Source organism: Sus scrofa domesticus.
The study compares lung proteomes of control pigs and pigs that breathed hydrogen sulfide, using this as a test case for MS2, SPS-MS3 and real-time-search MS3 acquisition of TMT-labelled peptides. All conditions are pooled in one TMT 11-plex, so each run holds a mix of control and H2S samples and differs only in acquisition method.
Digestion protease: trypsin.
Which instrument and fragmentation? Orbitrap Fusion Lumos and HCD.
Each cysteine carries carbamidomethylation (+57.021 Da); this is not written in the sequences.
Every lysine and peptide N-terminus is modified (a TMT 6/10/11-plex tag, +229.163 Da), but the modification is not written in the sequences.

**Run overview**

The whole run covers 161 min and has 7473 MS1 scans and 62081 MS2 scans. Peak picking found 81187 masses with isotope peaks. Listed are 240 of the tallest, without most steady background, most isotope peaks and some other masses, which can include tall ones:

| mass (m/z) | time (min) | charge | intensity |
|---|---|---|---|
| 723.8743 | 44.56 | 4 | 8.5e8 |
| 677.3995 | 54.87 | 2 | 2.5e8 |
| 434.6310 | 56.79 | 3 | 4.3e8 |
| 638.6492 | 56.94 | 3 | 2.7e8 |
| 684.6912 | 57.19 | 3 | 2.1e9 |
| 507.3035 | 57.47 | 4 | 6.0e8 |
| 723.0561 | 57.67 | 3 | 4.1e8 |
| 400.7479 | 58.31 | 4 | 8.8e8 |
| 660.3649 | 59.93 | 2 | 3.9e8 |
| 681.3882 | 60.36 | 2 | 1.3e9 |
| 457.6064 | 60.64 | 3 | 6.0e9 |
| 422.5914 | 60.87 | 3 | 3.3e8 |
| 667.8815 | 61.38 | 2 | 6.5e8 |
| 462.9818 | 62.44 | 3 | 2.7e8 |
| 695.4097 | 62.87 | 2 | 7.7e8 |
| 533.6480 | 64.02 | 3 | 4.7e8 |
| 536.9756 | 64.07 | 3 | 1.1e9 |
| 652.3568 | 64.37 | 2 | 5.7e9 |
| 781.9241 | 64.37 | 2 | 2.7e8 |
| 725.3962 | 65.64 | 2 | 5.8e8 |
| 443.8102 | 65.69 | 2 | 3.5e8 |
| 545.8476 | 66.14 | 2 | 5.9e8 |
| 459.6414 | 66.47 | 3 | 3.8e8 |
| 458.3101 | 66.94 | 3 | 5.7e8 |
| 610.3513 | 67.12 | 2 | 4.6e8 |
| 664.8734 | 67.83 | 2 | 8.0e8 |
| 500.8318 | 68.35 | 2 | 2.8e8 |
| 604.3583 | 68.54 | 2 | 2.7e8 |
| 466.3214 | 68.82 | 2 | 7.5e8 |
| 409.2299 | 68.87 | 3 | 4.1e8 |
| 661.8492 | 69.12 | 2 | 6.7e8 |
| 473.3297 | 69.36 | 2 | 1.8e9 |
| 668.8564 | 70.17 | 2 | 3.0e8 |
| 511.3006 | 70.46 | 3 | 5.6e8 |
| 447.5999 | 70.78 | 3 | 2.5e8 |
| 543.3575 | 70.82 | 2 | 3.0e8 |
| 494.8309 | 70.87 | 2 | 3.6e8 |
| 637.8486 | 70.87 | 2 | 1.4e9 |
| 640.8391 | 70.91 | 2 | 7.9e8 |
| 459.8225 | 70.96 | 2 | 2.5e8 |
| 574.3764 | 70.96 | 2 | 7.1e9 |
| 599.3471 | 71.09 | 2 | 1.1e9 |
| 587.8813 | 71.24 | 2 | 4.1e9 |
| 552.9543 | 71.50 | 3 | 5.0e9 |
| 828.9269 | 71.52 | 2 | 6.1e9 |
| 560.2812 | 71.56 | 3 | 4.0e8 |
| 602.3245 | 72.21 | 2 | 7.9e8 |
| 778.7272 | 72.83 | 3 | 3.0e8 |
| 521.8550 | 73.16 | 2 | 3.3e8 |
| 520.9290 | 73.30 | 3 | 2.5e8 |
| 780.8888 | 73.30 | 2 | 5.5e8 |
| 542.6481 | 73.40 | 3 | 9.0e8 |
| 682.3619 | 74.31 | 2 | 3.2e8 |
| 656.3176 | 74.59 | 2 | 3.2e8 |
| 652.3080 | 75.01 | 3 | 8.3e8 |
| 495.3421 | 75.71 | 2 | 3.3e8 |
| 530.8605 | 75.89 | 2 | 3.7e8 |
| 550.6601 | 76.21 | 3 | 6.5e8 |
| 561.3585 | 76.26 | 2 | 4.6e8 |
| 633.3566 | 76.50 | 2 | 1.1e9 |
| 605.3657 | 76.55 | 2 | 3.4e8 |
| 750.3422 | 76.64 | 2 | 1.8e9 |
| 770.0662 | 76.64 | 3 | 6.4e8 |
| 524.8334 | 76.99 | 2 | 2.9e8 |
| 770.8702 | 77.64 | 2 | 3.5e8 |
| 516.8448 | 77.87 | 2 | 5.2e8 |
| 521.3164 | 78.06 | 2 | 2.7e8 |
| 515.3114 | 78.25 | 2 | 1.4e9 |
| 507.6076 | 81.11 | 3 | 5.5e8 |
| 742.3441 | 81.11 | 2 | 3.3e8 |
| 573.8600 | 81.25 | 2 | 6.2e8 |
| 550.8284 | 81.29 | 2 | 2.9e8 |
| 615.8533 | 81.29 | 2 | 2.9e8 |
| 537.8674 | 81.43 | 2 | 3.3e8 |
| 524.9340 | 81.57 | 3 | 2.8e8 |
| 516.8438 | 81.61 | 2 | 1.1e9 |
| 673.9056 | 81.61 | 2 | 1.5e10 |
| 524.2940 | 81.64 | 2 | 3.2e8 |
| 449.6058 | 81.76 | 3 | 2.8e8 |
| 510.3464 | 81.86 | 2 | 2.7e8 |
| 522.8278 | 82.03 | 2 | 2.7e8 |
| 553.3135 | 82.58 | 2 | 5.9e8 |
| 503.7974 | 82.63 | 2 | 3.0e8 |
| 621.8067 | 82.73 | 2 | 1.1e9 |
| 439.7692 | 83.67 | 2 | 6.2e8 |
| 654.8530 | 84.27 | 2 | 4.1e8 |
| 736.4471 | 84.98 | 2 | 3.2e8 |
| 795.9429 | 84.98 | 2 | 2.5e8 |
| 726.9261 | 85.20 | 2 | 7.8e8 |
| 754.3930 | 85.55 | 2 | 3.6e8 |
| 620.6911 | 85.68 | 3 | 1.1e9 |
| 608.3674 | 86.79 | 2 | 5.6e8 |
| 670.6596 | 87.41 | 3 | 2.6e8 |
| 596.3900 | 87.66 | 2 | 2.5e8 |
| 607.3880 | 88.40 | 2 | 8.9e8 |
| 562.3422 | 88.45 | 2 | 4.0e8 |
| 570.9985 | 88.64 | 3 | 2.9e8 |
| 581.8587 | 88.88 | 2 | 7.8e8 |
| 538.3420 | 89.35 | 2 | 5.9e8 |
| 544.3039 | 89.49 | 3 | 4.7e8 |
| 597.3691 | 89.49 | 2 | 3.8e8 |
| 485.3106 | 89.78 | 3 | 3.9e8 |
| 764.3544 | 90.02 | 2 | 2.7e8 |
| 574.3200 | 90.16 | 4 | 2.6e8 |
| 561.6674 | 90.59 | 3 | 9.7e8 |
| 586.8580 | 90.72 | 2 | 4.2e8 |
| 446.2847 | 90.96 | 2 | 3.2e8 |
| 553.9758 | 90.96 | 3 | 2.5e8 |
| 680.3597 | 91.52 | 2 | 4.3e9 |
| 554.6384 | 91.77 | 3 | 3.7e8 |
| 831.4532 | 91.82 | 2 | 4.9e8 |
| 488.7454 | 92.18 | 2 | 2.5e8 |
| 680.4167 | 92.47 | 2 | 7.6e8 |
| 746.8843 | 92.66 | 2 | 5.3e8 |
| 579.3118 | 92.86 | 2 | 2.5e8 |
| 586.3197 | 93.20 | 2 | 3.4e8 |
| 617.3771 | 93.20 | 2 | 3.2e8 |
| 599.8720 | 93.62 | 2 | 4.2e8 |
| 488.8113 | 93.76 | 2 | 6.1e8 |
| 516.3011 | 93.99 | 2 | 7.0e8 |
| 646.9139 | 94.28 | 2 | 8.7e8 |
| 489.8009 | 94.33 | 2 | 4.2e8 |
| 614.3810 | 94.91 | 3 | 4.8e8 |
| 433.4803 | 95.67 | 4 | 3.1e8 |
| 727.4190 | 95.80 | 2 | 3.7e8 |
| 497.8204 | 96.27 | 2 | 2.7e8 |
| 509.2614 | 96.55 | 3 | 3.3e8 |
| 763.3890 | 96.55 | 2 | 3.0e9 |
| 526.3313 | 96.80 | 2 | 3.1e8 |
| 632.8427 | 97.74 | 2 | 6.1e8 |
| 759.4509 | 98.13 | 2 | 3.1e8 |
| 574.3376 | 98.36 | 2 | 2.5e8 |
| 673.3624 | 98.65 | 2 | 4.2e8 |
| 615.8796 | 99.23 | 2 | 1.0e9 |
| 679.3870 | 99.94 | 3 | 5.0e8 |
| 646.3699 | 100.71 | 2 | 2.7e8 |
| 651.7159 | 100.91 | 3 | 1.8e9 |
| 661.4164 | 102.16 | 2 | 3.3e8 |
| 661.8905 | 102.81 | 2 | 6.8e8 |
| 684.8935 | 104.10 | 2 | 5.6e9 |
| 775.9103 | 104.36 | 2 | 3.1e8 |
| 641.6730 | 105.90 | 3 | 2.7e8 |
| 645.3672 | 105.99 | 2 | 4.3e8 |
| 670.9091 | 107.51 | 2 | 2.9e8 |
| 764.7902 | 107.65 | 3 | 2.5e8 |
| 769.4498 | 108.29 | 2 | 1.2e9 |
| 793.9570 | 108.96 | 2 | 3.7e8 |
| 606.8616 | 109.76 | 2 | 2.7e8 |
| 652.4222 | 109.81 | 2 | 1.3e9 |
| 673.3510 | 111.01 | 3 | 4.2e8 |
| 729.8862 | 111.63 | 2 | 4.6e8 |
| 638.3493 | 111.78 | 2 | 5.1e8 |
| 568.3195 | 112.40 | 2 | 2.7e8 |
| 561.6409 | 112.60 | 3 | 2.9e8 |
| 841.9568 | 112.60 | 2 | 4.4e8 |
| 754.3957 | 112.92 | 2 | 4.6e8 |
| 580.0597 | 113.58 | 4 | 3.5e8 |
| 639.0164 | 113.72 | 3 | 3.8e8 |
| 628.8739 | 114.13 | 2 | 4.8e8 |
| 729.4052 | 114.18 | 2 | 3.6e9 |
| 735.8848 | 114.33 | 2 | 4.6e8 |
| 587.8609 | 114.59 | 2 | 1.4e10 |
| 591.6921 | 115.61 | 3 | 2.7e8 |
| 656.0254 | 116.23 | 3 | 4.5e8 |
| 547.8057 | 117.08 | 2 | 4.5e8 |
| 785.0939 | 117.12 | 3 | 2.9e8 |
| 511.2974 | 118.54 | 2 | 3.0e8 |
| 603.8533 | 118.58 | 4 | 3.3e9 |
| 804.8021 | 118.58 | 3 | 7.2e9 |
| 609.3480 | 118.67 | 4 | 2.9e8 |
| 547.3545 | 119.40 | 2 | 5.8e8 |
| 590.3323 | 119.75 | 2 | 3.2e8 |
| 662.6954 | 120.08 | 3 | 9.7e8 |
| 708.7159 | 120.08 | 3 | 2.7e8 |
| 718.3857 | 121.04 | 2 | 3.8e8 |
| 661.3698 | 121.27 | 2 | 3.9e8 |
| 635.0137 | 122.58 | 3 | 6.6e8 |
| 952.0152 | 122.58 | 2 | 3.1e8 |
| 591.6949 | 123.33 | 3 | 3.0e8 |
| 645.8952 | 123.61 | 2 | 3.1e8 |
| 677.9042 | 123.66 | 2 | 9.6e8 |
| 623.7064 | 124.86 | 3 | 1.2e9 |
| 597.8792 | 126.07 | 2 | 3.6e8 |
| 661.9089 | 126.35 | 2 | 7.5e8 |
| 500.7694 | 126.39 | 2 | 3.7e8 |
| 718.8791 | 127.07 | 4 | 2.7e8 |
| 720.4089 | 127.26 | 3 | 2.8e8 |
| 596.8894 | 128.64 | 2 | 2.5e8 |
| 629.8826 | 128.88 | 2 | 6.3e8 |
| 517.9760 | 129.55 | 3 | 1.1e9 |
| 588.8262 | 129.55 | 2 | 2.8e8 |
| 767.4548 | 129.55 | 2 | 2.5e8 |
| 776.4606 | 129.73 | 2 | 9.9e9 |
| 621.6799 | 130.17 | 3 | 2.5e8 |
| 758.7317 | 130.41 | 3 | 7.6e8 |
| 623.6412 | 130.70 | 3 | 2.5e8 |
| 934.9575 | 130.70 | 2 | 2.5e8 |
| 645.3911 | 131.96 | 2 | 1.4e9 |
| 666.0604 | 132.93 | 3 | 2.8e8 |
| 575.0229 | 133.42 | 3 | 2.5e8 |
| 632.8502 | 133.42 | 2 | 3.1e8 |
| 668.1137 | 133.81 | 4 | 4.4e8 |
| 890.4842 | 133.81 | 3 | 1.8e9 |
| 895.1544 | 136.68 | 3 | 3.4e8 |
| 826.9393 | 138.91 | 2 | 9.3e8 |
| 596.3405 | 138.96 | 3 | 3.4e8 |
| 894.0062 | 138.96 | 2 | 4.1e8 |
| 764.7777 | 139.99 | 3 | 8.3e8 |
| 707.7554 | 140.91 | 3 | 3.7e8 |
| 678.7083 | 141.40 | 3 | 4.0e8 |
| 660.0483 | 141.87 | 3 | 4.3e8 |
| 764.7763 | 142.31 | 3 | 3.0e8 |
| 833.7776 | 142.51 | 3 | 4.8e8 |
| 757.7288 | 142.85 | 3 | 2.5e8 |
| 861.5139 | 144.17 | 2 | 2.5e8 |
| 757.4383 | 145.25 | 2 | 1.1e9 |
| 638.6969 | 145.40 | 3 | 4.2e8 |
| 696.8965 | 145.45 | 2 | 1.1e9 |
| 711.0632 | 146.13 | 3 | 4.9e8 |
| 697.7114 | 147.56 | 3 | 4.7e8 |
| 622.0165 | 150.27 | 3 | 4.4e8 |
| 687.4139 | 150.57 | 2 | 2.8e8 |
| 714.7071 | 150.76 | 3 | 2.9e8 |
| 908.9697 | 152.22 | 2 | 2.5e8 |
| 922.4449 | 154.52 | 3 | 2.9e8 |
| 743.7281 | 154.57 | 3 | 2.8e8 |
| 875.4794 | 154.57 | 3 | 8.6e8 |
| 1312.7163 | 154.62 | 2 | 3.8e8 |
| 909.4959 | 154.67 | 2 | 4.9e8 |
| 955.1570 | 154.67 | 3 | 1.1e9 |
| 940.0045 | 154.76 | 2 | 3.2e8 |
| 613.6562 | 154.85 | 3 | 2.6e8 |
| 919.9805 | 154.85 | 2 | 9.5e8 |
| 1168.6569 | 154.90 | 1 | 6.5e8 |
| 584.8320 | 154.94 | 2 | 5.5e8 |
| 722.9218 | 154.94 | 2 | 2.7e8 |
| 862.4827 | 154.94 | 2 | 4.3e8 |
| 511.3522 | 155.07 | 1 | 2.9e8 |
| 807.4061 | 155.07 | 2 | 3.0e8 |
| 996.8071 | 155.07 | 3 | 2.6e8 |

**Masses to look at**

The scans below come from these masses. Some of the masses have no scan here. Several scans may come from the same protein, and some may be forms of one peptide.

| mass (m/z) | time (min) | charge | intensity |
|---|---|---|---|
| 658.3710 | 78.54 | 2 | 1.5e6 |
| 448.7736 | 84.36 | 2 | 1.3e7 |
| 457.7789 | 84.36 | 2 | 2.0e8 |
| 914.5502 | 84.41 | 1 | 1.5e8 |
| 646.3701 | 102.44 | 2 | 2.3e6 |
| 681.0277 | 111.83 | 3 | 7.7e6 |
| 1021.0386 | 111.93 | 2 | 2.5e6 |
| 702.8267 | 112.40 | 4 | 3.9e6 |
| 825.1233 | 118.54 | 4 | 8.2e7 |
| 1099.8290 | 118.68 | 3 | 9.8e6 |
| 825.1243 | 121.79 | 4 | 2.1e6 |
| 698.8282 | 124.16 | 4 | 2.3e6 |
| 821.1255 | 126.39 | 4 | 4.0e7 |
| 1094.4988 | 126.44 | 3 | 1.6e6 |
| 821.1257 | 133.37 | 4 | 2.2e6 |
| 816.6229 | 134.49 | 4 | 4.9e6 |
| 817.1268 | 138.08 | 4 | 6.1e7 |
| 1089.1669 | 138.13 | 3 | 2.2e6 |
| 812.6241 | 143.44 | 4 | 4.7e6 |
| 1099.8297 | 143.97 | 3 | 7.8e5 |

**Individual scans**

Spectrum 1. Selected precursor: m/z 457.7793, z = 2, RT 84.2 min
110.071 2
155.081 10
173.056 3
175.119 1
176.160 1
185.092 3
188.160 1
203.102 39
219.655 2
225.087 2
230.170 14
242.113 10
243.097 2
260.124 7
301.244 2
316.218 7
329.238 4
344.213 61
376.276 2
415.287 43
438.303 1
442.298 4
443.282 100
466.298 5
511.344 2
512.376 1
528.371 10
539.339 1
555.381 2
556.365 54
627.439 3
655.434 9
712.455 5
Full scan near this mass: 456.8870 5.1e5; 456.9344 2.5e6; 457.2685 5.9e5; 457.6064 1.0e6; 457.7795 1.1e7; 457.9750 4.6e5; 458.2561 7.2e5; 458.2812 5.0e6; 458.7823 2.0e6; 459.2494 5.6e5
Proposed sequence: NVIVGPS 0.98
Fragment annotation: 443.282 b2; 344.213 b1; 556.365 b3; 415.287 a2; 203.102 y2; 230.170 cleaved tag; 242.113 y3-H2O; 528.371 a3; 155.081 internal GP; 655.434 b4; 260.124 y3; 316.218 a1; 712.455 b5; 185.092 y2-H2O; 627.439 a4; 539.339 b3-NH3

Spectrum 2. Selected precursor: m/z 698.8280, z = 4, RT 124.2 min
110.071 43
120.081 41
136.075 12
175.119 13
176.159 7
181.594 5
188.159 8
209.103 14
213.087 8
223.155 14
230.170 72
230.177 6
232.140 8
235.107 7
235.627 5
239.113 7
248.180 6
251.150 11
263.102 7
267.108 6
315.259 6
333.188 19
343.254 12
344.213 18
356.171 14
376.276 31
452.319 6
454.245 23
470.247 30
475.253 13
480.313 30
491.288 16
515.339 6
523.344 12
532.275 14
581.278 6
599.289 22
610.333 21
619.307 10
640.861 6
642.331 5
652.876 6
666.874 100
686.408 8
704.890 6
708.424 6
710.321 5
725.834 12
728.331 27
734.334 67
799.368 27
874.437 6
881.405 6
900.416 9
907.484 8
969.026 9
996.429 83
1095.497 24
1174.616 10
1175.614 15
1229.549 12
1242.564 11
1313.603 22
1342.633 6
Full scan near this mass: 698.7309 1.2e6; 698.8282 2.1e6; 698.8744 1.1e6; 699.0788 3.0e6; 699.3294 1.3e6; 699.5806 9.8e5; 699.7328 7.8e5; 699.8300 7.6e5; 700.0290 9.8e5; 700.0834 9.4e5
Proposed sequence: NMGSDFDVFAHITNNTAEEHTGR 0.99
Fragment annotation: 996.429 b7; 230.170 cleaved tag; 734.334 b5; 110.071 imm. H; 120.081 imm. F; 470.247 y4; 799.368 y7; 728.331 y6; 1095.497 b8; 1313.603 b10; 599.289 y5; 333.188 y3; 344.213 b1; 532.275 b3; 356.171 internal FAH; 209.103 internal AH; 223.155 internal HI-CO; 175.119 y1; 475.253 b2; 1229.549 y11; 725.834 b11++; 251.150 internal HI; 1242.564 b9; 619.307 b4; 900.416 y8; 232.140 y2; 263.102 internal DF; 235.107 internal DF-CO; 239.113 internal HT; 881.405 b6; 1342.633 y12; 581.278 y5-H2O; 267.108 internal EH; 235.627 y4++; 710.321 y6-H2O

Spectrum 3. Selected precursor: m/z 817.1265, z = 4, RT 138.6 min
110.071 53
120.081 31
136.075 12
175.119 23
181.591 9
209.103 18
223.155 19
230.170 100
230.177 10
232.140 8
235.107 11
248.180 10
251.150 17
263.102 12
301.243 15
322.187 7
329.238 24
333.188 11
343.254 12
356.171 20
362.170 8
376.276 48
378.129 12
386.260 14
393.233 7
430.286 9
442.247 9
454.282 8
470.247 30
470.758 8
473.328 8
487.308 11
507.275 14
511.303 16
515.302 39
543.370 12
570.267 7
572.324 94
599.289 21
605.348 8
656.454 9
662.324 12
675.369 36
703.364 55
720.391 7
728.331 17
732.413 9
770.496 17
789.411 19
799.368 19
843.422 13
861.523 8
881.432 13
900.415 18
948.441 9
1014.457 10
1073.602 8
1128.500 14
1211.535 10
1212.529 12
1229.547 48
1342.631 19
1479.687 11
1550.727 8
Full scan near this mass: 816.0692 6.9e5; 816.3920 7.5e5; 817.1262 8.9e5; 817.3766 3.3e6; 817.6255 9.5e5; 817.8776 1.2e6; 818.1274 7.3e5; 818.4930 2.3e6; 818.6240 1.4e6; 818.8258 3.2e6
Compared with scan 2, the neutral mass is about 473.19 Da heavier. Shared peaks include that scan's y3, y4, y5, y6, y7, y8, y11 and y12. Moved by the same mass: scan 2's b2 to 948.441 (b7 here).
Proposed sequence: VGEGMNMGSDFDVFAHITNNTAEEHTGR 0.99
Fragment annotation: 230.170 cleaved tag; 572.324 b4; 703.364 b5; 110.071 imm. H; 1229.547 y11; 515.302 b3; 675.369 a5; 120.081 imm. F; 470.247 y4; 329.238 b1; 175.119 y1; 599.289 y5; 356.171 internal FAH; 799.368 y7; 223.155 internal HI-CO; 1342.631 y12; 900.415 y8; 209.103 internal AH; 728.331 y6; 251.150 internal HI; 301.243 a1; 1128.500 y10; 386.260 b2; 378.129 internal DFD; 263.102 internal DF; 1212.529 y11-NH3; 235.107 internal DF-CO; 487.308 a3; 333.188 y3; 1479.687 y13; 1211.535 y11-H2O; 1014.457 y9; 948.441 b7; 232.140 y2; 1550.727 y14; 362.170 internal FDV; 322.187 internal AHI

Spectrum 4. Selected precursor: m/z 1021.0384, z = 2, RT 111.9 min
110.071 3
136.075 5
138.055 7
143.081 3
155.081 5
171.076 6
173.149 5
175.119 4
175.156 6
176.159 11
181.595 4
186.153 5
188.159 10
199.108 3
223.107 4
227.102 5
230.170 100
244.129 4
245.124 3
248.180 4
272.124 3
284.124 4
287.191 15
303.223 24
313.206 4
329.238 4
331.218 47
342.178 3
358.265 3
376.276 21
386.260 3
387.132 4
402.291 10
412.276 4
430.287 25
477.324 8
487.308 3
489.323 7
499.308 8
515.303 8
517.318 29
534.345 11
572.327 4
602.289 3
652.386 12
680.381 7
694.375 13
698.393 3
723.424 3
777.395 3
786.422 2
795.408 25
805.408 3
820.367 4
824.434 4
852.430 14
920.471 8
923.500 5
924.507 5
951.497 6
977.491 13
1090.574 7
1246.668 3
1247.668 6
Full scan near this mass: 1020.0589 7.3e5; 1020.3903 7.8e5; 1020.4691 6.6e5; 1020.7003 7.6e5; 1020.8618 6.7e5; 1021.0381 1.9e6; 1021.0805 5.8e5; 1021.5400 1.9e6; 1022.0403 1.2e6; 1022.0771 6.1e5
Proposed sequence: TVSYN(deam)GVLGPECGTK 0.99
Fragment annotation: 230.170 cleaved tag; 331.218 b1; 517.318 b3; 430.287 b2; 795.408 b5; 303.223 a1; 376.276 y1; 852.430 b6; 694.375 y4; 977.491 y7; 652.386 a4; 534.345 y3; 402.291 a2; 477.324 y2; 499.308 b3-H2O; 920.471 y6; 680.381 b4; 489.323 a3; 1090.574 y8; 951.497 b7; 227.102 internal PE; 136.075 imm. Y; 924.507 a7 isotope; 155.081 internal GP; 923.500 a7; 387.132 internal PEC; 824.434 a6; 412.276 b2-H2O; 284.124 internal GPE; 358.265 y1-H2O; 272.124 internal N(deam)GV; 1246.668 y10; 805.408 y5-H2O; 199.108 internal PE-CO; 777.395 b5-H2O

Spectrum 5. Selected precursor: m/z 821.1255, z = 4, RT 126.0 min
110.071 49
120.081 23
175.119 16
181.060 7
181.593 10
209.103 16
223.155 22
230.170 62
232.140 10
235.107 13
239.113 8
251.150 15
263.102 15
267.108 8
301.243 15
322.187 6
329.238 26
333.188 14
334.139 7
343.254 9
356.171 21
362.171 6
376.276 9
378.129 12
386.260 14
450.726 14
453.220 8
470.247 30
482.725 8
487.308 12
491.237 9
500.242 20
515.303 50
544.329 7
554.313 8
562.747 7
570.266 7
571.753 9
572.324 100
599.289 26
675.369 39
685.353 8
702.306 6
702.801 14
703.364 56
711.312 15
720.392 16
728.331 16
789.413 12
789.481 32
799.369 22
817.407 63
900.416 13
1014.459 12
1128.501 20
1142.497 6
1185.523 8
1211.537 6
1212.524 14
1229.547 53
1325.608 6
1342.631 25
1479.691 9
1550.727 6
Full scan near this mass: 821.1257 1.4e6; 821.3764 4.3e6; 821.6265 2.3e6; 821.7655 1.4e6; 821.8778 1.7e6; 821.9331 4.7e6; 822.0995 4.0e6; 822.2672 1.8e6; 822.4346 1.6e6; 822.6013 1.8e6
Compared with scan 3, this peptide measures about 16.00 Da heavier. Shared peaks include that scan's y7, y8, y9, y10, y11, y12, y13 and y14.
Proposed sequence: VGEGMNM(ox)GSDFDVFAHITNNTAEEHTGR 0.99
Fragment annotation: 572.324 b4; 817.407 b6; 230.170 cleaved tag; 703.364 b5; 1229.547 y11; 515.303 b3; 110.071 imm. H; 675.369 a5; 470.247 y4; 329.238 b1; 599.289 y5; 1342.631 y12; 120.081 imm. F; 223.155 internal HI-CO; 799.369 y7; 356.171 internal FAH; 1128.501 y10; 175.119 y1; 209.103 internal AH; 728.331 y6; 251.150 internal HI; 263.102 internal DF; 301.243 a1; 386.260 b2; 1212.524 y11-NH3; 333.188 y3; 235.107 internal DF-CO; 900.416 y8; 789.413 a6; 1014.459 y9; 487.308 a3; 378.129 internal DFD; 232.140 y2; 1479.691 y13; 267.108 internal EH; 453.220 y4-NH3; 685.353 b5-H2O; 554.313 b4-H2O; 239.113 internal HT; 544.329 a4; 322.187 internal AHI; 1325.608 y12-NH3; 1211.537 y11-H2O; 362.171 internal FDV; 1550.727 y14

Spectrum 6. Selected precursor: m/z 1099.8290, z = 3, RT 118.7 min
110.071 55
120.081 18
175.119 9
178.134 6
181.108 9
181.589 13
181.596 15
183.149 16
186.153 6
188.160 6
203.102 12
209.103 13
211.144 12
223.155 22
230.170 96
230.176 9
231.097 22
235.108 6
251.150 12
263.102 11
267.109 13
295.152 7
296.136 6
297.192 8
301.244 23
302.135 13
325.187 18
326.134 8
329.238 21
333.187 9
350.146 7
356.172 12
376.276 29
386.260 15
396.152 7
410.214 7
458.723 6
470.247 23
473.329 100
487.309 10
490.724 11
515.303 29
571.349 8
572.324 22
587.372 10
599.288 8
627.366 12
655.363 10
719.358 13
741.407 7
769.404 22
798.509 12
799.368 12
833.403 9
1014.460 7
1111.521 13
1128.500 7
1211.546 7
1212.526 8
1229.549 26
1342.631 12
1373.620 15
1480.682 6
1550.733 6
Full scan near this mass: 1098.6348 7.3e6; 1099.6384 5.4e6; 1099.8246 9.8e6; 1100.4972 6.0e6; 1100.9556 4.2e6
Against scan 5, the neutral mass is about 15.99 Da heavier. Recurring here: that scan's y4, y5, y7, y9, y10, y11, y12 and y14. Moved by the same mass: scan 5's b5 to 719.358, b6 to 833.403.
Proposed sequence: VGEGM(ox)NM(ox)GSDFDVFAHITNNTAEEHTGR 0.99
Fragment annotation: 230.170 cleaved tag; 110.071 imm. H; 515.303 b3; 1229.549 y11; 470.247 y4; 301.244 a1; 572.324 b4; 769.404 b6-CH4SO; 329.238 b1; 120.081 imm. F; 386.260 b2; 302.135 internal TAE; 719.358 b5; 356.172 internal FAH; 799.368 y7; 1342.631 y12; 487.309 a3; 655.363 b5-CH4SO; 175.119 y1; 333.187 y3; 833.403 b6; 1212.526 y11-NH3; 599.288 y5; 396.152 internal EEH; 1128.500 y10; 1211.546 y11-H2O; 1014.460 y9; 296.136 internal HTG; 1550.733 y14

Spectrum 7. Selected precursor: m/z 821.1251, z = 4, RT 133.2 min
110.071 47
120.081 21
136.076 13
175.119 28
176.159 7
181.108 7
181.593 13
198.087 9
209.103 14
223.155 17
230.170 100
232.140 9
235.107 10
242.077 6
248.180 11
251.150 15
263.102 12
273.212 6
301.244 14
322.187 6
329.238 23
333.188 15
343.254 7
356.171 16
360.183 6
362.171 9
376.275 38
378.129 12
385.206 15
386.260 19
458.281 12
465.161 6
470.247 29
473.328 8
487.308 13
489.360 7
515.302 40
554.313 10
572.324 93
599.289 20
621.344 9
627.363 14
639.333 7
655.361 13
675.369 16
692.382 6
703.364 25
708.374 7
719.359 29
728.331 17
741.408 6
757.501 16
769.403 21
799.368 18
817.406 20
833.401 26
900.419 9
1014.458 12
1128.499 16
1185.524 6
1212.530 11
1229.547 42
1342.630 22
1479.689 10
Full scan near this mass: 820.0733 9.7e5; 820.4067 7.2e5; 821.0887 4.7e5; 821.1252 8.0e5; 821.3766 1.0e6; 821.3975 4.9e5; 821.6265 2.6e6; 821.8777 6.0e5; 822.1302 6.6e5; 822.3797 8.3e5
The same precursor as scan 5, but 7 min later. A modification may sit on another residue here, which would move the fragments between the two sites. Recurring here: scan 5's y6, y7, y8, y9, y10, y11, y12 and y13.
Proposed sequence: VGEGM(ox)NMGSDFDVFAHITNNTAEEHTGR 0.75; VGEGMNM(ox)GSDFDVFAHITNNTAEEHTGR 0.25
Same sequence; the site is what is uncertain.
Fragment annotation under the best match: 230.170 cleaved tag; 572.324 b4; 110.071 imm. H; 1229.547 y11; 515.302 b3; 470.247 y4; 719.359 b5; 175.119 y1; 833.401 b6; 329.238 b1; 1342.630 y12; 120.081 imm. F; 769.403 b6-CH4SO; 599.289 y5; 386.260 b2; 799.368 y7; 223.155 internal HI-CO; 728.331 y6; 1128.499 y10; 356.171 internal FAH; 333.188 y3; 251.150 internal HI; 301.244 a1; 209.103 internal AH; 655.361 b5-CH4SO; 487.308 a3; 378.129 internal DFD; 263.102 internal DF; 1014.458 y9; 1212.530 y11-NH3; 554.313 b4-H2O; 1479.689 y13; 235.107 internal DF-CO; 232.140 y2; 362.171 internal FDV; 900.419 y8; 181.108 internal AH-CO; 322.187 internal AHI; 465.161 internal SDFD

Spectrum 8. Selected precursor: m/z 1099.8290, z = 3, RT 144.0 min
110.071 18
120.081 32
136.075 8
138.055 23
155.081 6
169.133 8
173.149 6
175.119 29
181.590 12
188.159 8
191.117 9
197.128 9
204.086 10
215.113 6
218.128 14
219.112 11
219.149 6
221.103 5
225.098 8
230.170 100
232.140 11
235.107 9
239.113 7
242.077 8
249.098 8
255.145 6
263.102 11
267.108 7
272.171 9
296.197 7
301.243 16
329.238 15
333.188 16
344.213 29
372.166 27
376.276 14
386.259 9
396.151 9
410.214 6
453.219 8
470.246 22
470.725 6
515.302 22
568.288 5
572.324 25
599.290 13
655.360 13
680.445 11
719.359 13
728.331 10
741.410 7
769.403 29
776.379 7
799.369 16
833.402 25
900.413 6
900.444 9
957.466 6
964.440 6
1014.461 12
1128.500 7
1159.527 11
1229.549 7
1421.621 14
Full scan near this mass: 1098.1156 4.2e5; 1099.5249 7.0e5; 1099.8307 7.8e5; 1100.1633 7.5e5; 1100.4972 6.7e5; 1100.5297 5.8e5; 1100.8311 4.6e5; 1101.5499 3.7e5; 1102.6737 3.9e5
Same precursor as scan 6, but 25 min later. Shared peaks include that scan's y1, y3, y4, y5, y7, y9, y10 and y11.
Proposed sequence: VGEGM(ox)NM(ox)GSDFDVFAHITNNTAEEHTGR 0.99
Fragment annotation: 230.170 cleaved tag; 120.081 imm. F; 175.119 y1; 769.403 b6-CH4SO; 833.402 b6; 572.324 b4; 515.302 b3; 470.246 y4; 110.071 imm. H; 301.243 a1; 333.188 y3; 799.369 y7; 329.238 b1; 719.359 b5; 599.290 y5; 655.360 b5-CH4SO; 1014.461 y9; 1159.527 y21++; 219.112 internal FA; 232.140 y2; 263.102 internal DF; 728.331 y6; 235.107 internal DF-CO; 386.259 b2; 191.117 internal FA-CO; 396.151 internal EEH; 453.219 y4-NH3; 249.098 internal EH-H2O; 239.113 internal HT; 1229.549 y11; 1128.500 y10; 267.108 internal EH; 900.413 y8; 215.113 y2-NH3; 221.103 internal HT-H2O

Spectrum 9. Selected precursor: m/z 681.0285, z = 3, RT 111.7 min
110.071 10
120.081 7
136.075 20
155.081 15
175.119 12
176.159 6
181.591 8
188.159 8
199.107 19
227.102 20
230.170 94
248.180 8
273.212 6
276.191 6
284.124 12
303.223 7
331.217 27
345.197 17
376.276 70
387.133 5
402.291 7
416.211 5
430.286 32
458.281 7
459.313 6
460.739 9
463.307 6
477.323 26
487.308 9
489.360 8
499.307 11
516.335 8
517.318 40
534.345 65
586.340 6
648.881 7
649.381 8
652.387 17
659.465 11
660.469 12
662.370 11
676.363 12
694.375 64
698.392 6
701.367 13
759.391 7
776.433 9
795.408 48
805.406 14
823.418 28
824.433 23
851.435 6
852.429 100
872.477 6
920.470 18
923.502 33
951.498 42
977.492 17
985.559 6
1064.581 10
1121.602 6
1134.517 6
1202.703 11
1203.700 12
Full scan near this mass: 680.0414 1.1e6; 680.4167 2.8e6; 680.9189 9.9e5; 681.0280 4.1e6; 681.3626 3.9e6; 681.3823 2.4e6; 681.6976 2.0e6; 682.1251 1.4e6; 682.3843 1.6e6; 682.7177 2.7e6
The same neutral mass as scan 4, at another charge and at about the same time. Recurring here: scan 4's b6, b7, y1, y2, y3, y4, y6 and y7.
Proposed sequence: TVSYN(deam)GVLGPECGTK 0.99
Fragment annotation: 852.429 b6; 230.170 cleaved tag; 376.276 y1; 534.345 y3; 694.375 y4; 795.408 b5; 951.498 b7; 517.318 b3; 923.502 a7; 430.286 b2; 823.418 y5; 331.217 b1; 477.323 y2; 824.433 a6; 136.075 imm. Y; 227.102 internal PE; 199.107 internal PE-CO; 920.470 y6; 977.492 y7; 155.081 internal GP; 805.406 y5-H2O; 284.124 internal GPE; 676.363 y4-H2O; 662.370 b4-H2O; 499.307 b3-H2O; 1064.581 b8; 460.739 y6++; 516.335 y3-H2O; 303.223 a1; 402.291 a2; 1121.602 b9; 459.313 y2-H2O; 387.133 internal PEC

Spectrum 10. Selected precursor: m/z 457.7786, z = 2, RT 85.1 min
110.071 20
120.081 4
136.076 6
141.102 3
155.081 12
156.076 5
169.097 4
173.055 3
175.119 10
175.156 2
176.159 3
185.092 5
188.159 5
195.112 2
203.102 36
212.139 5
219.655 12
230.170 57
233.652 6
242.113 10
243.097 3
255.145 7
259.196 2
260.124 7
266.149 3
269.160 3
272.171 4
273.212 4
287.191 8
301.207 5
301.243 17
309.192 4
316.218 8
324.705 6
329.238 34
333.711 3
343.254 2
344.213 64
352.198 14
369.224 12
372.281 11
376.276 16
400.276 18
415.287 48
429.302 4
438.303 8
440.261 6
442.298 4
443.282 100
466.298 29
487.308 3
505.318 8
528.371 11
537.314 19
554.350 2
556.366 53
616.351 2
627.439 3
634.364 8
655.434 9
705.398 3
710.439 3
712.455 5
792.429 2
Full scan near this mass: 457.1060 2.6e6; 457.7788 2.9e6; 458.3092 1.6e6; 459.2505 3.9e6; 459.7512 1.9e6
The same precursor as scan 1. Recurring here: scan 1's b1, b2, b3, b4, b5, y2 and y3.
Proposed sequence: NVIVGPS 0.95
Fragment annotation: 443.282 b2; 344.213 b1; 230.170 cleaved tag; 556.366 b3; 415.287 a2; 203.102 y2; 155.081 internal GP; 528.371 a3; 242.113 y3-H2O; 655.434 b4; 316.218 a1; 260.124 y3; 185.092 y2-H2O; 712.455 b5; 627.439 a4

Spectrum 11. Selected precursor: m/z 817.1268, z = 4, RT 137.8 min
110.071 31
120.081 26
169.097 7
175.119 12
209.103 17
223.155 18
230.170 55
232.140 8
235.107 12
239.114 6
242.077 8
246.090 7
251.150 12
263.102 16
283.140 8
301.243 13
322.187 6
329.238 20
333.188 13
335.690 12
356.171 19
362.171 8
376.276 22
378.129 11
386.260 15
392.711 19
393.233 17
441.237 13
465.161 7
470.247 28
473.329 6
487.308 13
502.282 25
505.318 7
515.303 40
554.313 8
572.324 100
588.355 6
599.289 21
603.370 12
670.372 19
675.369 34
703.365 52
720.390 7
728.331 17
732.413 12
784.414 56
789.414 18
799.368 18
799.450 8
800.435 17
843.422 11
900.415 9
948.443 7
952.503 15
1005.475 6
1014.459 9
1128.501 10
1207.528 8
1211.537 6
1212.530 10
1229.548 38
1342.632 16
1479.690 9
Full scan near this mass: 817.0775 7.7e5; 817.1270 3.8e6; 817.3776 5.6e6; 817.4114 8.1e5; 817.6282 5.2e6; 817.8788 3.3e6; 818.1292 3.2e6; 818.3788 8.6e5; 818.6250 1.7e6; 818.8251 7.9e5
Same precursor as scan 3. The peaks in common include that scan's y6, y7, y8, y9, y10, y11, y12 and y13.
Proposed sequence: VGEGMNMGSDFDVFAHITNNTAEEHTGR 0.99
Fragment annotation: 572.324 b4; 230.170 cleaved tag; 703.365 b5; 515.303 b3; 1229.548 y11; 675.369 a5; 110.071 imm. H; 470.247 y4; 120.081 imm. F; 599.289 y5; 329.238 b1; 356.171 internal FAH; 223.155 internal HI-CO; 799.368 y7; 209.103 internal AH; 728.331 y6; 1342.632 y12; 263.102 internal DF; 386.260 b2; 333.188 y3; 487.308 a3; 301.243 a1; 175.119 y1; 251.150 internal HI; 235.107 internal DF-CO; 378.129 internal DFD; 1212.530 y11-NH3; 1128.501 y10; 1479.690 y13; 900.415 y8; 1014.459 y9; 232.140 y2; 362.171 internal FDV; 1207.528 b10; 554.313 b4-H2O; 948.443 b7; 246.090 internal MN; 465.161 internal SDFD; 322.187 internal AHI; 1005.475 b8; 1211.537 y11-H2O; 239.114 internal HT

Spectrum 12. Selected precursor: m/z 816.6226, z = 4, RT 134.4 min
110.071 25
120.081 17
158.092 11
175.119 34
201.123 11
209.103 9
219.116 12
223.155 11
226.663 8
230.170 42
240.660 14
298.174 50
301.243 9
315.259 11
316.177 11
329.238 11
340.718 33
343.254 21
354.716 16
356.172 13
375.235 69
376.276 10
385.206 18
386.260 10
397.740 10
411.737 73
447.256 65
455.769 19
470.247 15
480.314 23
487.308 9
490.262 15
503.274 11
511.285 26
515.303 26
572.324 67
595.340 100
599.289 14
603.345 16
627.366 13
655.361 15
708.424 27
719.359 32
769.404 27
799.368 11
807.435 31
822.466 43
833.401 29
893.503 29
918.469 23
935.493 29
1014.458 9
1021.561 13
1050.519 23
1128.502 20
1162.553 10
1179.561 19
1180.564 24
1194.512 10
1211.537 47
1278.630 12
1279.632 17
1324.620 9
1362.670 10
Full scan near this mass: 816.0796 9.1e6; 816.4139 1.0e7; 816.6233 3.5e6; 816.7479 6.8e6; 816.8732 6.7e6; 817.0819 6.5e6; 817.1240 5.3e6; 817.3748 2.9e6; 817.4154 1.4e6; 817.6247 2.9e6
Against scan 5, this peptide measures about 18.01 Da lighter. The peaks in common include that scan's b3, b4, y1, y4, y5, y7, y9 and y10. Moved by the same mass: that scan's y11 to 1211.537, y12 to 1324.620.
Proposed sequence: VGEGM(ox)NMGSDFDVFAHIT(-h2o)NNTAEEHTGR 0.90
Fragment annotation: 572.324 b4; 1211.537 y11; 230.170 cleaved tag; 175.119 y1; 719.359 b5; 833.401 b6; 769.404 b6-CH4SO; 515.303 b3; 110.071 imm. H; 1128.502 y10; 120.081 imm. F; 470.247 y4; 655.361 b5-CH4SO; 599.289 y5; 356.172 internal FAH; 158.092 y1-NH3; 329.238 b1; 799.368 y7; 386.260 b2; 1194.512 y11-NH3; 1014.458 y9; 1324.620 y12; 301.243 a1; 487.308 a3

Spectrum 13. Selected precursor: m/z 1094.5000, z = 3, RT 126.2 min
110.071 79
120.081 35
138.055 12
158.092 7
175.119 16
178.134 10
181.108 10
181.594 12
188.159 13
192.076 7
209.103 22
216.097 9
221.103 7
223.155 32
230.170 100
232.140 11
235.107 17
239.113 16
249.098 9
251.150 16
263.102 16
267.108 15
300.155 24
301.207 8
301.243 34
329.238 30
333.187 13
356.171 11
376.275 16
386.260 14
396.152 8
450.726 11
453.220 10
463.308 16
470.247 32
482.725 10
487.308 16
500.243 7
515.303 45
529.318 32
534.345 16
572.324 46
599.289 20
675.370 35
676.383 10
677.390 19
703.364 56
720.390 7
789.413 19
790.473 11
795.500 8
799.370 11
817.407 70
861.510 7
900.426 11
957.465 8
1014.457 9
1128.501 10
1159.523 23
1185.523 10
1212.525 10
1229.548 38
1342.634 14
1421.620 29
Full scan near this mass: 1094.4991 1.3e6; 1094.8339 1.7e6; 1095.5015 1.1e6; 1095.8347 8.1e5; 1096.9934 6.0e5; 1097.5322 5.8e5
The same neutral mass as scan 5, in a different charge state and at about the same time. The peaks in common include scan 5's y3, y4, y5, y7, y9, y10, y11 and y12.
Proposed sequence: VGEGMNM(ox)GSDFDVFAHITNNTAEEHTGR 0.99
Fragment annotation: 230.170 cleaved tag; 110.071 imm. H; 817.407 b6; 703.364 b5; 572.324 b4; 515.303 b3; 1229.548 y11; 675.370 a5; 120.081 imm. F; 301.243 a1; 470.247 y4; 223.155 internal HI-CO; 329.238 b1; 1421.620 b12-CH4SO; 1159.523 y21++; 209.103 internal AH; 599.289 y5; 789.413 a6; 235.107 internal DF-CO; 239.113 internal HT; 251.150 internal HI; 263.102 internal DF; 175.119 y1; 487.308 a3; 267.108 internal EH; 386.260 b2; 1342.634 y12; 333.187 y3; 356.171 internal FAH; 232.140 y2; 799.370 y7; 1128.501 y10; 181.108 internal AH-CO; 453.220 y4-NH3; 1212.525 y11-NH3; 1014.457 y9; 249.098 internal EH-H2O; 216.097 internal TN; 396.152 internal EEH; 957.465 b8-CH4SO; 158.092 y1-NH3; 221.103 internal HT-H2O

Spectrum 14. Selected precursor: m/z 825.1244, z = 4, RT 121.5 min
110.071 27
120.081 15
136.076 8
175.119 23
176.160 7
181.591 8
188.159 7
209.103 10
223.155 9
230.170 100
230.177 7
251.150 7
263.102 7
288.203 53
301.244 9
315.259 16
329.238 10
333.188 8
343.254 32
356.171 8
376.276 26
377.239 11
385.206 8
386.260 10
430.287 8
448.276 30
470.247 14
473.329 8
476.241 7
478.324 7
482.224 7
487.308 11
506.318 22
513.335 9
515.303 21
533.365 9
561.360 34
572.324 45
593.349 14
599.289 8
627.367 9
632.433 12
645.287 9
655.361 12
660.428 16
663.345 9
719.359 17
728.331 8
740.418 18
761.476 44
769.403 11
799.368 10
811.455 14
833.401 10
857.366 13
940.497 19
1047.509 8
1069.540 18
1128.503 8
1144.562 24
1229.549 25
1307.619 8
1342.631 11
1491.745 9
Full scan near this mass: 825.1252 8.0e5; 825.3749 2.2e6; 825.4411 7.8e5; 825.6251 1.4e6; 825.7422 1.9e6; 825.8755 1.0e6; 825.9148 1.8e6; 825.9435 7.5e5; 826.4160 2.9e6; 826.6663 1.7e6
The same neutral mass as scan 6, at another charge, but 3 min later. Recurring here: that scan's y1, y3, y4, y5, y7, y10, y11 and y12.
Proposed sequence: VGEGM(ox)NM(ox)GSDFDVFAHITNNTAEEHTGR 0.99
Fragment annotation: 230.170 cleaved tag; 572.324 b4; 110.071 imm. H; 1229.549 y11; 175.119 y1; 515.303 b3; 719.359 b5; 120.081 imm. F; 470.247 y4; 655.361 b5-CH4SO; 769.403 b6-CH4SO; 487.308 a3; 1342.631 y12; 329.238 b1; 833.401 b6; 386.260 b2; 799.368 y7; 301.244 a1; 599.289 y5; 1128.503 y10; 356.171 internal FAH; 728.331 y6; 333.188 y3
Likely interfering peptide: LYPPSAEYPDLR [z=2] - 288.203 y2; 506.318 b2; 663.345 y5; 1047.509 y9; 1144.562 y10; 1307.619 y11

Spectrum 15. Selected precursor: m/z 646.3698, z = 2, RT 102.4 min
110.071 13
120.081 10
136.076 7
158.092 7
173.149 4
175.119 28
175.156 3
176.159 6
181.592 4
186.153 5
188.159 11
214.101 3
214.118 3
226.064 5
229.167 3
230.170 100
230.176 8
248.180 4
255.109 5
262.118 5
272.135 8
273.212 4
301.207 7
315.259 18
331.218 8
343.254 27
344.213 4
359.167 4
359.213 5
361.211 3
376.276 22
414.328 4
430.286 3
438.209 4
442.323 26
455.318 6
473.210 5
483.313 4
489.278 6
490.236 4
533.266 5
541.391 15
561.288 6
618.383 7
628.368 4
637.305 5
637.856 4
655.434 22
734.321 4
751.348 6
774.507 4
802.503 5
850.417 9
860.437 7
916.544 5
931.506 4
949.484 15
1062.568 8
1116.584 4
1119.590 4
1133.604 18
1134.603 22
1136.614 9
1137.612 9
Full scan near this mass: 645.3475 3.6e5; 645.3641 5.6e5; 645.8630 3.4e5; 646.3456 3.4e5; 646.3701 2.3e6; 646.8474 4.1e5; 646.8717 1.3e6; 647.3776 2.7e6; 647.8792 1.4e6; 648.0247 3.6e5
Proposed sequence: LVVNFNSNR 0.99
Fragment annotation: 230.170 cleaved tag; 175.119 y1; 343.254 b1; 442.323 b2; 655.434 b4; 315.259 a1; 949.484 y8; 541.391 b3; 120.081 imm. F; 850.417 y7; 272.135 y2-NH3; 158.092 y1-NH3; 751.348 y6; 802.503 b5; 473.210 y4-NH3; 637.305 y5; 916.544 b6; 734.321 y6-NH3; 414.328 a2; 490.236 y4; 774.507 a5; 637.856 precursor-NH3++; 359.167 y3-NH3

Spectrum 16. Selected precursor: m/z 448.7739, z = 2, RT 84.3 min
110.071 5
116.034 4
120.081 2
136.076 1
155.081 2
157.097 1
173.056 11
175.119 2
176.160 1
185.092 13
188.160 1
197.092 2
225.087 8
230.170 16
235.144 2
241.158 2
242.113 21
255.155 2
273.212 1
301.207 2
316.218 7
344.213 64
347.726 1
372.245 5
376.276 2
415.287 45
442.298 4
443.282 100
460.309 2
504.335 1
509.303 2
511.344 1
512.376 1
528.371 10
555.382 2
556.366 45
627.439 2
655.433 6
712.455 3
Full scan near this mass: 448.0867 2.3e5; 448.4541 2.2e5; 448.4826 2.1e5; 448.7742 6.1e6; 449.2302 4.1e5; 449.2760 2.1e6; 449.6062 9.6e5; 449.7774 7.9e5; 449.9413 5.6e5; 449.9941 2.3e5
Relative to scan 10, the neutral mass is about 18.01 Da lighter. Shared peaks include that scan's b1, b2, b3, b4 and b5. Moved by the same mass: that scan's y2 to 185.092, y3 to 242.113.
Proposed sequence: NVIVGPS(-h2o) 0.85
Fragment annotation: 443.282 b2; 344.213 b1; 556.366 b3; 415.287 a2; 242.113 y3; 230.170 cleaved tag; 185.092 y2; 528.371 a3; 316.218 a1; 655.433 b4; 712.455 b5; 627.439 a4; 155.081 internal GP; 157.097 internal VG

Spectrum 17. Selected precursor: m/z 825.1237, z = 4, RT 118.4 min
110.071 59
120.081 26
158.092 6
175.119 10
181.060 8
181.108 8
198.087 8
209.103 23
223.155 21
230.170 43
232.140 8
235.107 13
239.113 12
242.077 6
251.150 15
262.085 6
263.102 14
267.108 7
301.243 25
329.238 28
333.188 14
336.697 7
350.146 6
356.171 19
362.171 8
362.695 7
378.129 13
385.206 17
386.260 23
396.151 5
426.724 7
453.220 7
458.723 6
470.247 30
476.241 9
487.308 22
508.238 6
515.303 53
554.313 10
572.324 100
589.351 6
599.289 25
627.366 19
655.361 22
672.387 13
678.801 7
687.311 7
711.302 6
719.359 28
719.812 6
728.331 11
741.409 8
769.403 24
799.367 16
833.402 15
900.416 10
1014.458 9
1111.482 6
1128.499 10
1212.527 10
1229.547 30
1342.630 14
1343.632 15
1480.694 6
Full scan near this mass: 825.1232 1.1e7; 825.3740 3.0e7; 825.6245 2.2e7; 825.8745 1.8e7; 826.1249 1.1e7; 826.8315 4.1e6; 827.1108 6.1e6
The same neutral mass as scan 6, in a different charge state and at about the same time. Shared peaks include that scan's y3, y4, y5, y7, y9, y10, y11 and y12.
Proposed sequence: VGEGM(ox)NM(ox)GSDFDVFAHITNNTAEEHTGR 0.99
Fragment annotation: 572.324 b4; 110.071 imm. H; 515.303 b3; 230.170 cleaved tag; 1229.547 y11; 470.247 y4; 719.359 b5; 329.238 b1; 120.081 imm. F; 599.289 y5; 301.243 a1; 769.403 b6-CH4SO; 386.260 b2; 209.103 internal AH; 655.361 b5-CH4SO; 487.308 a3; 223.155 internal HI-CO; 356.171 internal FAH; 799.367 y7; 251.150 internal HI; 833.402 b6; 1343.632 y12 isotope; 263.102 internal DF; 1342.630 y12; 333.188 y3; 378.129 internal DFD; 235.107 internal DF-CO; 239.113 internal HT; 728.331 y6; 1212.527 y11-NH3; 900.416 y8; 1128.499 y10; 554.313 b4-H2O; 175.119 y1; 1014.458 y9; 181.108 internal AH-CO; 362.171 internal FDV; 232.140 y2; 267.108 internal EH; 453.220 y4-NH3; 1111.482 y10-NH3; 262.085 internal M(ox)N; 158.092 y1-NH3; 711.302 y6-NH3; 396.151 internal EEH

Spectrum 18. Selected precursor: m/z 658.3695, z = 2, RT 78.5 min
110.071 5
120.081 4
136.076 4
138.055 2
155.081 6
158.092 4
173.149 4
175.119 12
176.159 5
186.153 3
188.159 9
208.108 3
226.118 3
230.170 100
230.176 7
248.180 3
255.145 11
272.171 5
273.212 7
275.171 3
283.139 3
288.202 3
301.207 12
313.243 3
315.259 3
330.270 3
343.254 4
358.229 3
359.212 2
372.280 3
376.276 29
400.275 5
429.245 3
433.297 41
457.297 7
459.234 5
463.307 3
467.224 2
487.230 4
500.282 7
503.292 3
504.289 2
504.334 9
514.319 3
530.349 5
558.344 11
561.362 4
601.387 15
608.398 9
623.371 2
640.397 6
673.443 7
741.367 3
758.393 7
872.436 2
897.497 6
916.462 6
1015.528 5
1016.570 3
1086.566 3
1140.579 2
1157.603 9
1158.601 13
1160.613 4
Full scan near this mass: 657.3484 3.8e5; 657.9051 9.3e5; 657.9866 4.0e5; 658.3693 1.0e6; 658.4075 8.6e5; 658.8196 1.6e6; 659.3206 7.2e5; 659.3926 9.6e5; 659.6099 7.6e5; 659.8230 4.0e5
Proposed sequence: AVGTPAGGGFPR 0.99
Fragment annotation: 230.170 cleaved tag; 301.207 b1; 175.119 y1; 558.344 b4; 255.145 y2-NH3; 758.393 y8; 457.297 b3; 273.212 a1; 897.497 b9; 916.462 y10; 530.349 a4; 459.234 y4-NH3; 400.275 b2; 272.171 y2; 1015.528 y11; 120.081 imm. F; 158.092 y1-NH3; 487.230 internal PAGGGF; 226.118 internal PAG; 741.367 y8-NH3; 372.280 a2; 283.139 internal PAGG

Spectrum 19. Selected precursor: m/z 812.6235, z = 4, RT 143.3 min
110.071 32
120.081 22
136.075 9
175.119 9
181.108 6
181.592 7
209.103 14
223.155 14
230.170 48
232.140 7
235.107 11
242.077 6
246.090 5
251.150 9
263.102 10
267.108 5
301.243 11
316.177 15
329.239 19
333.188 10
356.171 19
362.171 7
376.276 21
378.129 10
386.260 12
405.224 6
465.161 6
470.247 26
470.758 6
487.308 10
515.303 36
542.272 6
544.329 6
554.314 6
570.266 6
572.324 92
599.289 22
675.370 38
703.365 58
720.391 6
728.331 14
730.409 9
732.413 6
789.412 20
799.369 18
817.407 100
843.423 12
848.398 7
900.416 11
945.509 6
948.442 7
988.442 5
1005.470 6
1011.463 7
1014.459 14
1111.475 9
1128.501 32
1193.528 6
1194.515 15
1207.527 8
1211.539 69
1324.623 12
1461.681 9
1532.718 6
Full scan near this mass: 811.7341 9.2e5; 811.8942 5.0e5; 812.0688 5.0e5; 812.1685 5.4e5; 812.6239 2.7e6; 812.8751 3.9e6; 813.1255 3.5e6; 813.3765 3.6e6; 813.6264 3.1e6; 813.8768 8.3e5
Against scan 12, the neutral mass is about 16.00 Da lighter. Shared peaks include that scan's y1, y4, y5, y7, y9, y10, y11 and y12. Shifted by that mass: scan 12's b5 to 703.365, b6 to 817.407.
Proposed sequence: VGEGMNMGSDFDVFAHIT(-h2o)NNTAEEHTGR 0.90
Fragment annotation: 817.407 b6; 572.324 b4; 1211.539 y11; 703.365 b5; 230.170 cleaved tag; 675.370 a5; 515.303 b3; 1128.501 y10; 110.071 imm. H; 470.247 y4; 120.081 imm. F; 599.289 y5; 789.412 a6; 356.171 internal FAH; 329.239 b1; 799.369 y7; 1194.515 y11-NH3; 223.155 internal HI-CO; 1014.459 y9; 728.331 y6; 209.103 internal AH; 386.260 b2; 1324.623 y12; 301.243 a1; 900.416 y8; 235.107 internal DF-CO; 378.129 internal DFD; 487.308 a3; 263.102 internal DF; 333.188 y3; 1111.475 y10-NH3; 175.119 y1; 251.150 internal HI; 1461.681 y13; 1207.527 b10; 232.140 y2; 362.171 internal FDV; 948.442 b7; 465.161 internal SDFD; 1193.528 y11-H2O; 554.314 b4-H2O; 405.224 internal AHIT(-h2o); 1005.470 b8; 181.108 internal AH-CO; 1532.718 y14; 544.329 a4; 988.442 b8-NH3; 246.090 internal MN; 267.108 internal EH

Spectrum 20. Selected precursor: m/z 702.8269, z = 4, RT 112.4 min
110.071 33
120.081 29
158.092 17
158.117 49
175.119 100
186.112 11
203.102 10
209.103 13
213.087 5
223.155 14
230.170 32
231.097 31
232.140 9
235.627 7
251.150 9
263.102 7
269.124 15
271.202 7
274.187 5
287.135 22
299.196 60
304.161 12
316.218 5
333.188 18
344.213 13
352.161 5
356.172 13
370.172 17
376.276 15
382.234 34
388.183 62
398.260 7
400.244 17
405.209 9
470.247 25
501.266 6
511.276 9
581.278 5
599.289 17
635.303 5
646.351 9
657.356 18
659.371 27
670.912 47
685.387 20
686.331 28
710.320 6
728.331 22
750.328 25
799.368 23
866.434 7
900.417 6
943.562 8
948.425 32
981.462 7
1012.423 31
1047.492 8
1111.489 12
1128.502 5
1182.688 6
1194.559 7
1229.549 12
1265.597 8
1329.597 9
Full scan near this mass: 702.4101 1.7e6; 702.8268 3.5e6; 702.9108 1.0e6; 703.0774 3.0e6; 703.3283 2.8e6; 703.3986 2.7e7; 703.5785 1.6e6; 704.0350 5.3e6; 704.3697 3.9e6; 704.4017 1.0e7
Against scan 2, the neutral mass is about 16.00 Da heavier. Shared peaks include scan 2's y3, y4, y4++, y5, y6, y7, y8 and y11. Shifted by that mass: that scan's b4 to 635.303, b5 to 750.328, b7 to 1012.423, b8 to 1111.489, b10 to 1329.597.
Proposed sequence: NM(ox)GSDFDVFAHITNNTAEEHTGR 0.99
Fragment annotation: 175.119 y1; 110.071 imm. H; 948.425 b7-CH4SO; 230.170 cleaved tag; 1012.423 b7; 120.081 imm. F; 686.331 b5-CH4SO; 470.247 y4; 750.328 b5; 799.368 y7; 728.331 y6; 287.135 internal NTA; 333.188 y3; 158.092 y1-NH3; 599.289 y5; 269.124 internal NTA-H2O; 344.213 b1; 356.172 internal FAH; 1229.549 y11; 1111.489 b8; 1329.597 b10; 232.140 y2; 1047.492 b8-CH4SO; 1265.597 b10-CH4SO; 235.627 y4++; 1194.559 b9-CH4SO; 900.417 y8; 710.320 y6-H2O; 581.278 y5-H2O; 635.303 b4; 1128.502 y10; 316.218 a1

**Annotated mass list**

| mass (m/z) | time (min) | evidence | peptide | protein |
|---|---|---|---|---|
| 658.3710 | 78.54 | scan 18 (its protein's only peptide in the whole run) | AVGTPAGGGFPR | mRNA decay activator protein ZFP36 (A0A480TWZ2) (rests on one peptide) |
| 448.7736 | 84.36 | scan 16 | NVIVGPS(-h2o) | TGM2 |
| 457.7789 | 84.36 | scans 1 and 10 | NVIVGPS | TGM2 |
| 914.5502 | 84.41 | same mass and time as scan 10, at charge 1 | NVIVGPS | TGM2 |
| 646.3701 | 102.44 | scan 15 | LVVNFNSNR | TGM2 |
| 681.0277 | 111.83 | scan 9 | TVSYN(deam)GVLGPECGTK | TGM2 |
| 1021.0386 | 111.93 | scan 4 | TVSYN(deam)GVLGPECGTK | TGM2 |
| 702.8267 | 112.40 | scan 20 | NM(ox)GSDFDVFAHITNNTAEEHTGR | TGM2 |
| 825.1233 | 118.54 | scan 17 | VGEGM(ox)NM(ox)GSDFDVFAHITNNTAEEHTGR | TGM2 |
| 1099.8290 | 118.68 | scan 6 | VGEGM(ox)NM(ox)GSDFDVFAHITNNTAEEHTGR | TGM2 |
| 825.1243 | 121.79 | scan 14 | VGEGM(ox)NM(ox)GSDFDVFAHITNNTAEEHTGR | TGM2 |
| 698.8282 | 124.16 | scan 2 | NMGSDFDVFAHITNNTAEEHTGR | TGM2 |
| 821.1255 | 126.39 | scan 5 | VGEGMNM(ox)GSDFDVFAHITNNTAEEHTGR | TGM2 |
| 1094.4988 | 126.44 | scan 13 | VGEGMNM(ox)GSDFDVFAHITNNTAEEHTGR | TGM2 |
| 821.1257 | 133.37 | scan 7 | VGEGM(ox)NMGSDFDVFAHITNNTAEEHTGR (site uncertain) | TGM2 |
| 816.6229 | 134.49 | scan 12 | VGEGM(ox)NMGSDFDVFAHIT(-h2o)NNTAEEHTGR | TGM2 |
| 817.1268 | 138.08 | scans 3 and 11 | VGEGMNMGSDFDVFAHITNNTAEEHTGR | TGM2 |
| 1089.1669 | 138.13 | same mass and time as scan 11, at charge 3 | VGEGMNMGSDFDVFAHITNNTAEEHTGR | TGM2 |
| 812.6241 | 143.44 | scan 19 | VGEGMNMGSDFDVFAHIT(-h2o)NNTAEEHTGR | TGM2 |
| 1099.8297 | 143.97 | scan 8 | VGEGM(ox)NM(ox)GSDFDVFAHITNNTAEEHTGR | TGM2 |

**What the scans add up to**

- Scans 1, 2, 3, 4, 5, 6, 7, 8, 9, 10, 11, 12, 13, 14, 15, 16, 17, 19 and 20: 5 peptides of Protein-glutamine gamma-glutamyltransferase 2 (TGM2, A0A0B8RZZ6). These scans cover residues 479-506, 513-527, 664-672 and 681-687 of its 687 residues.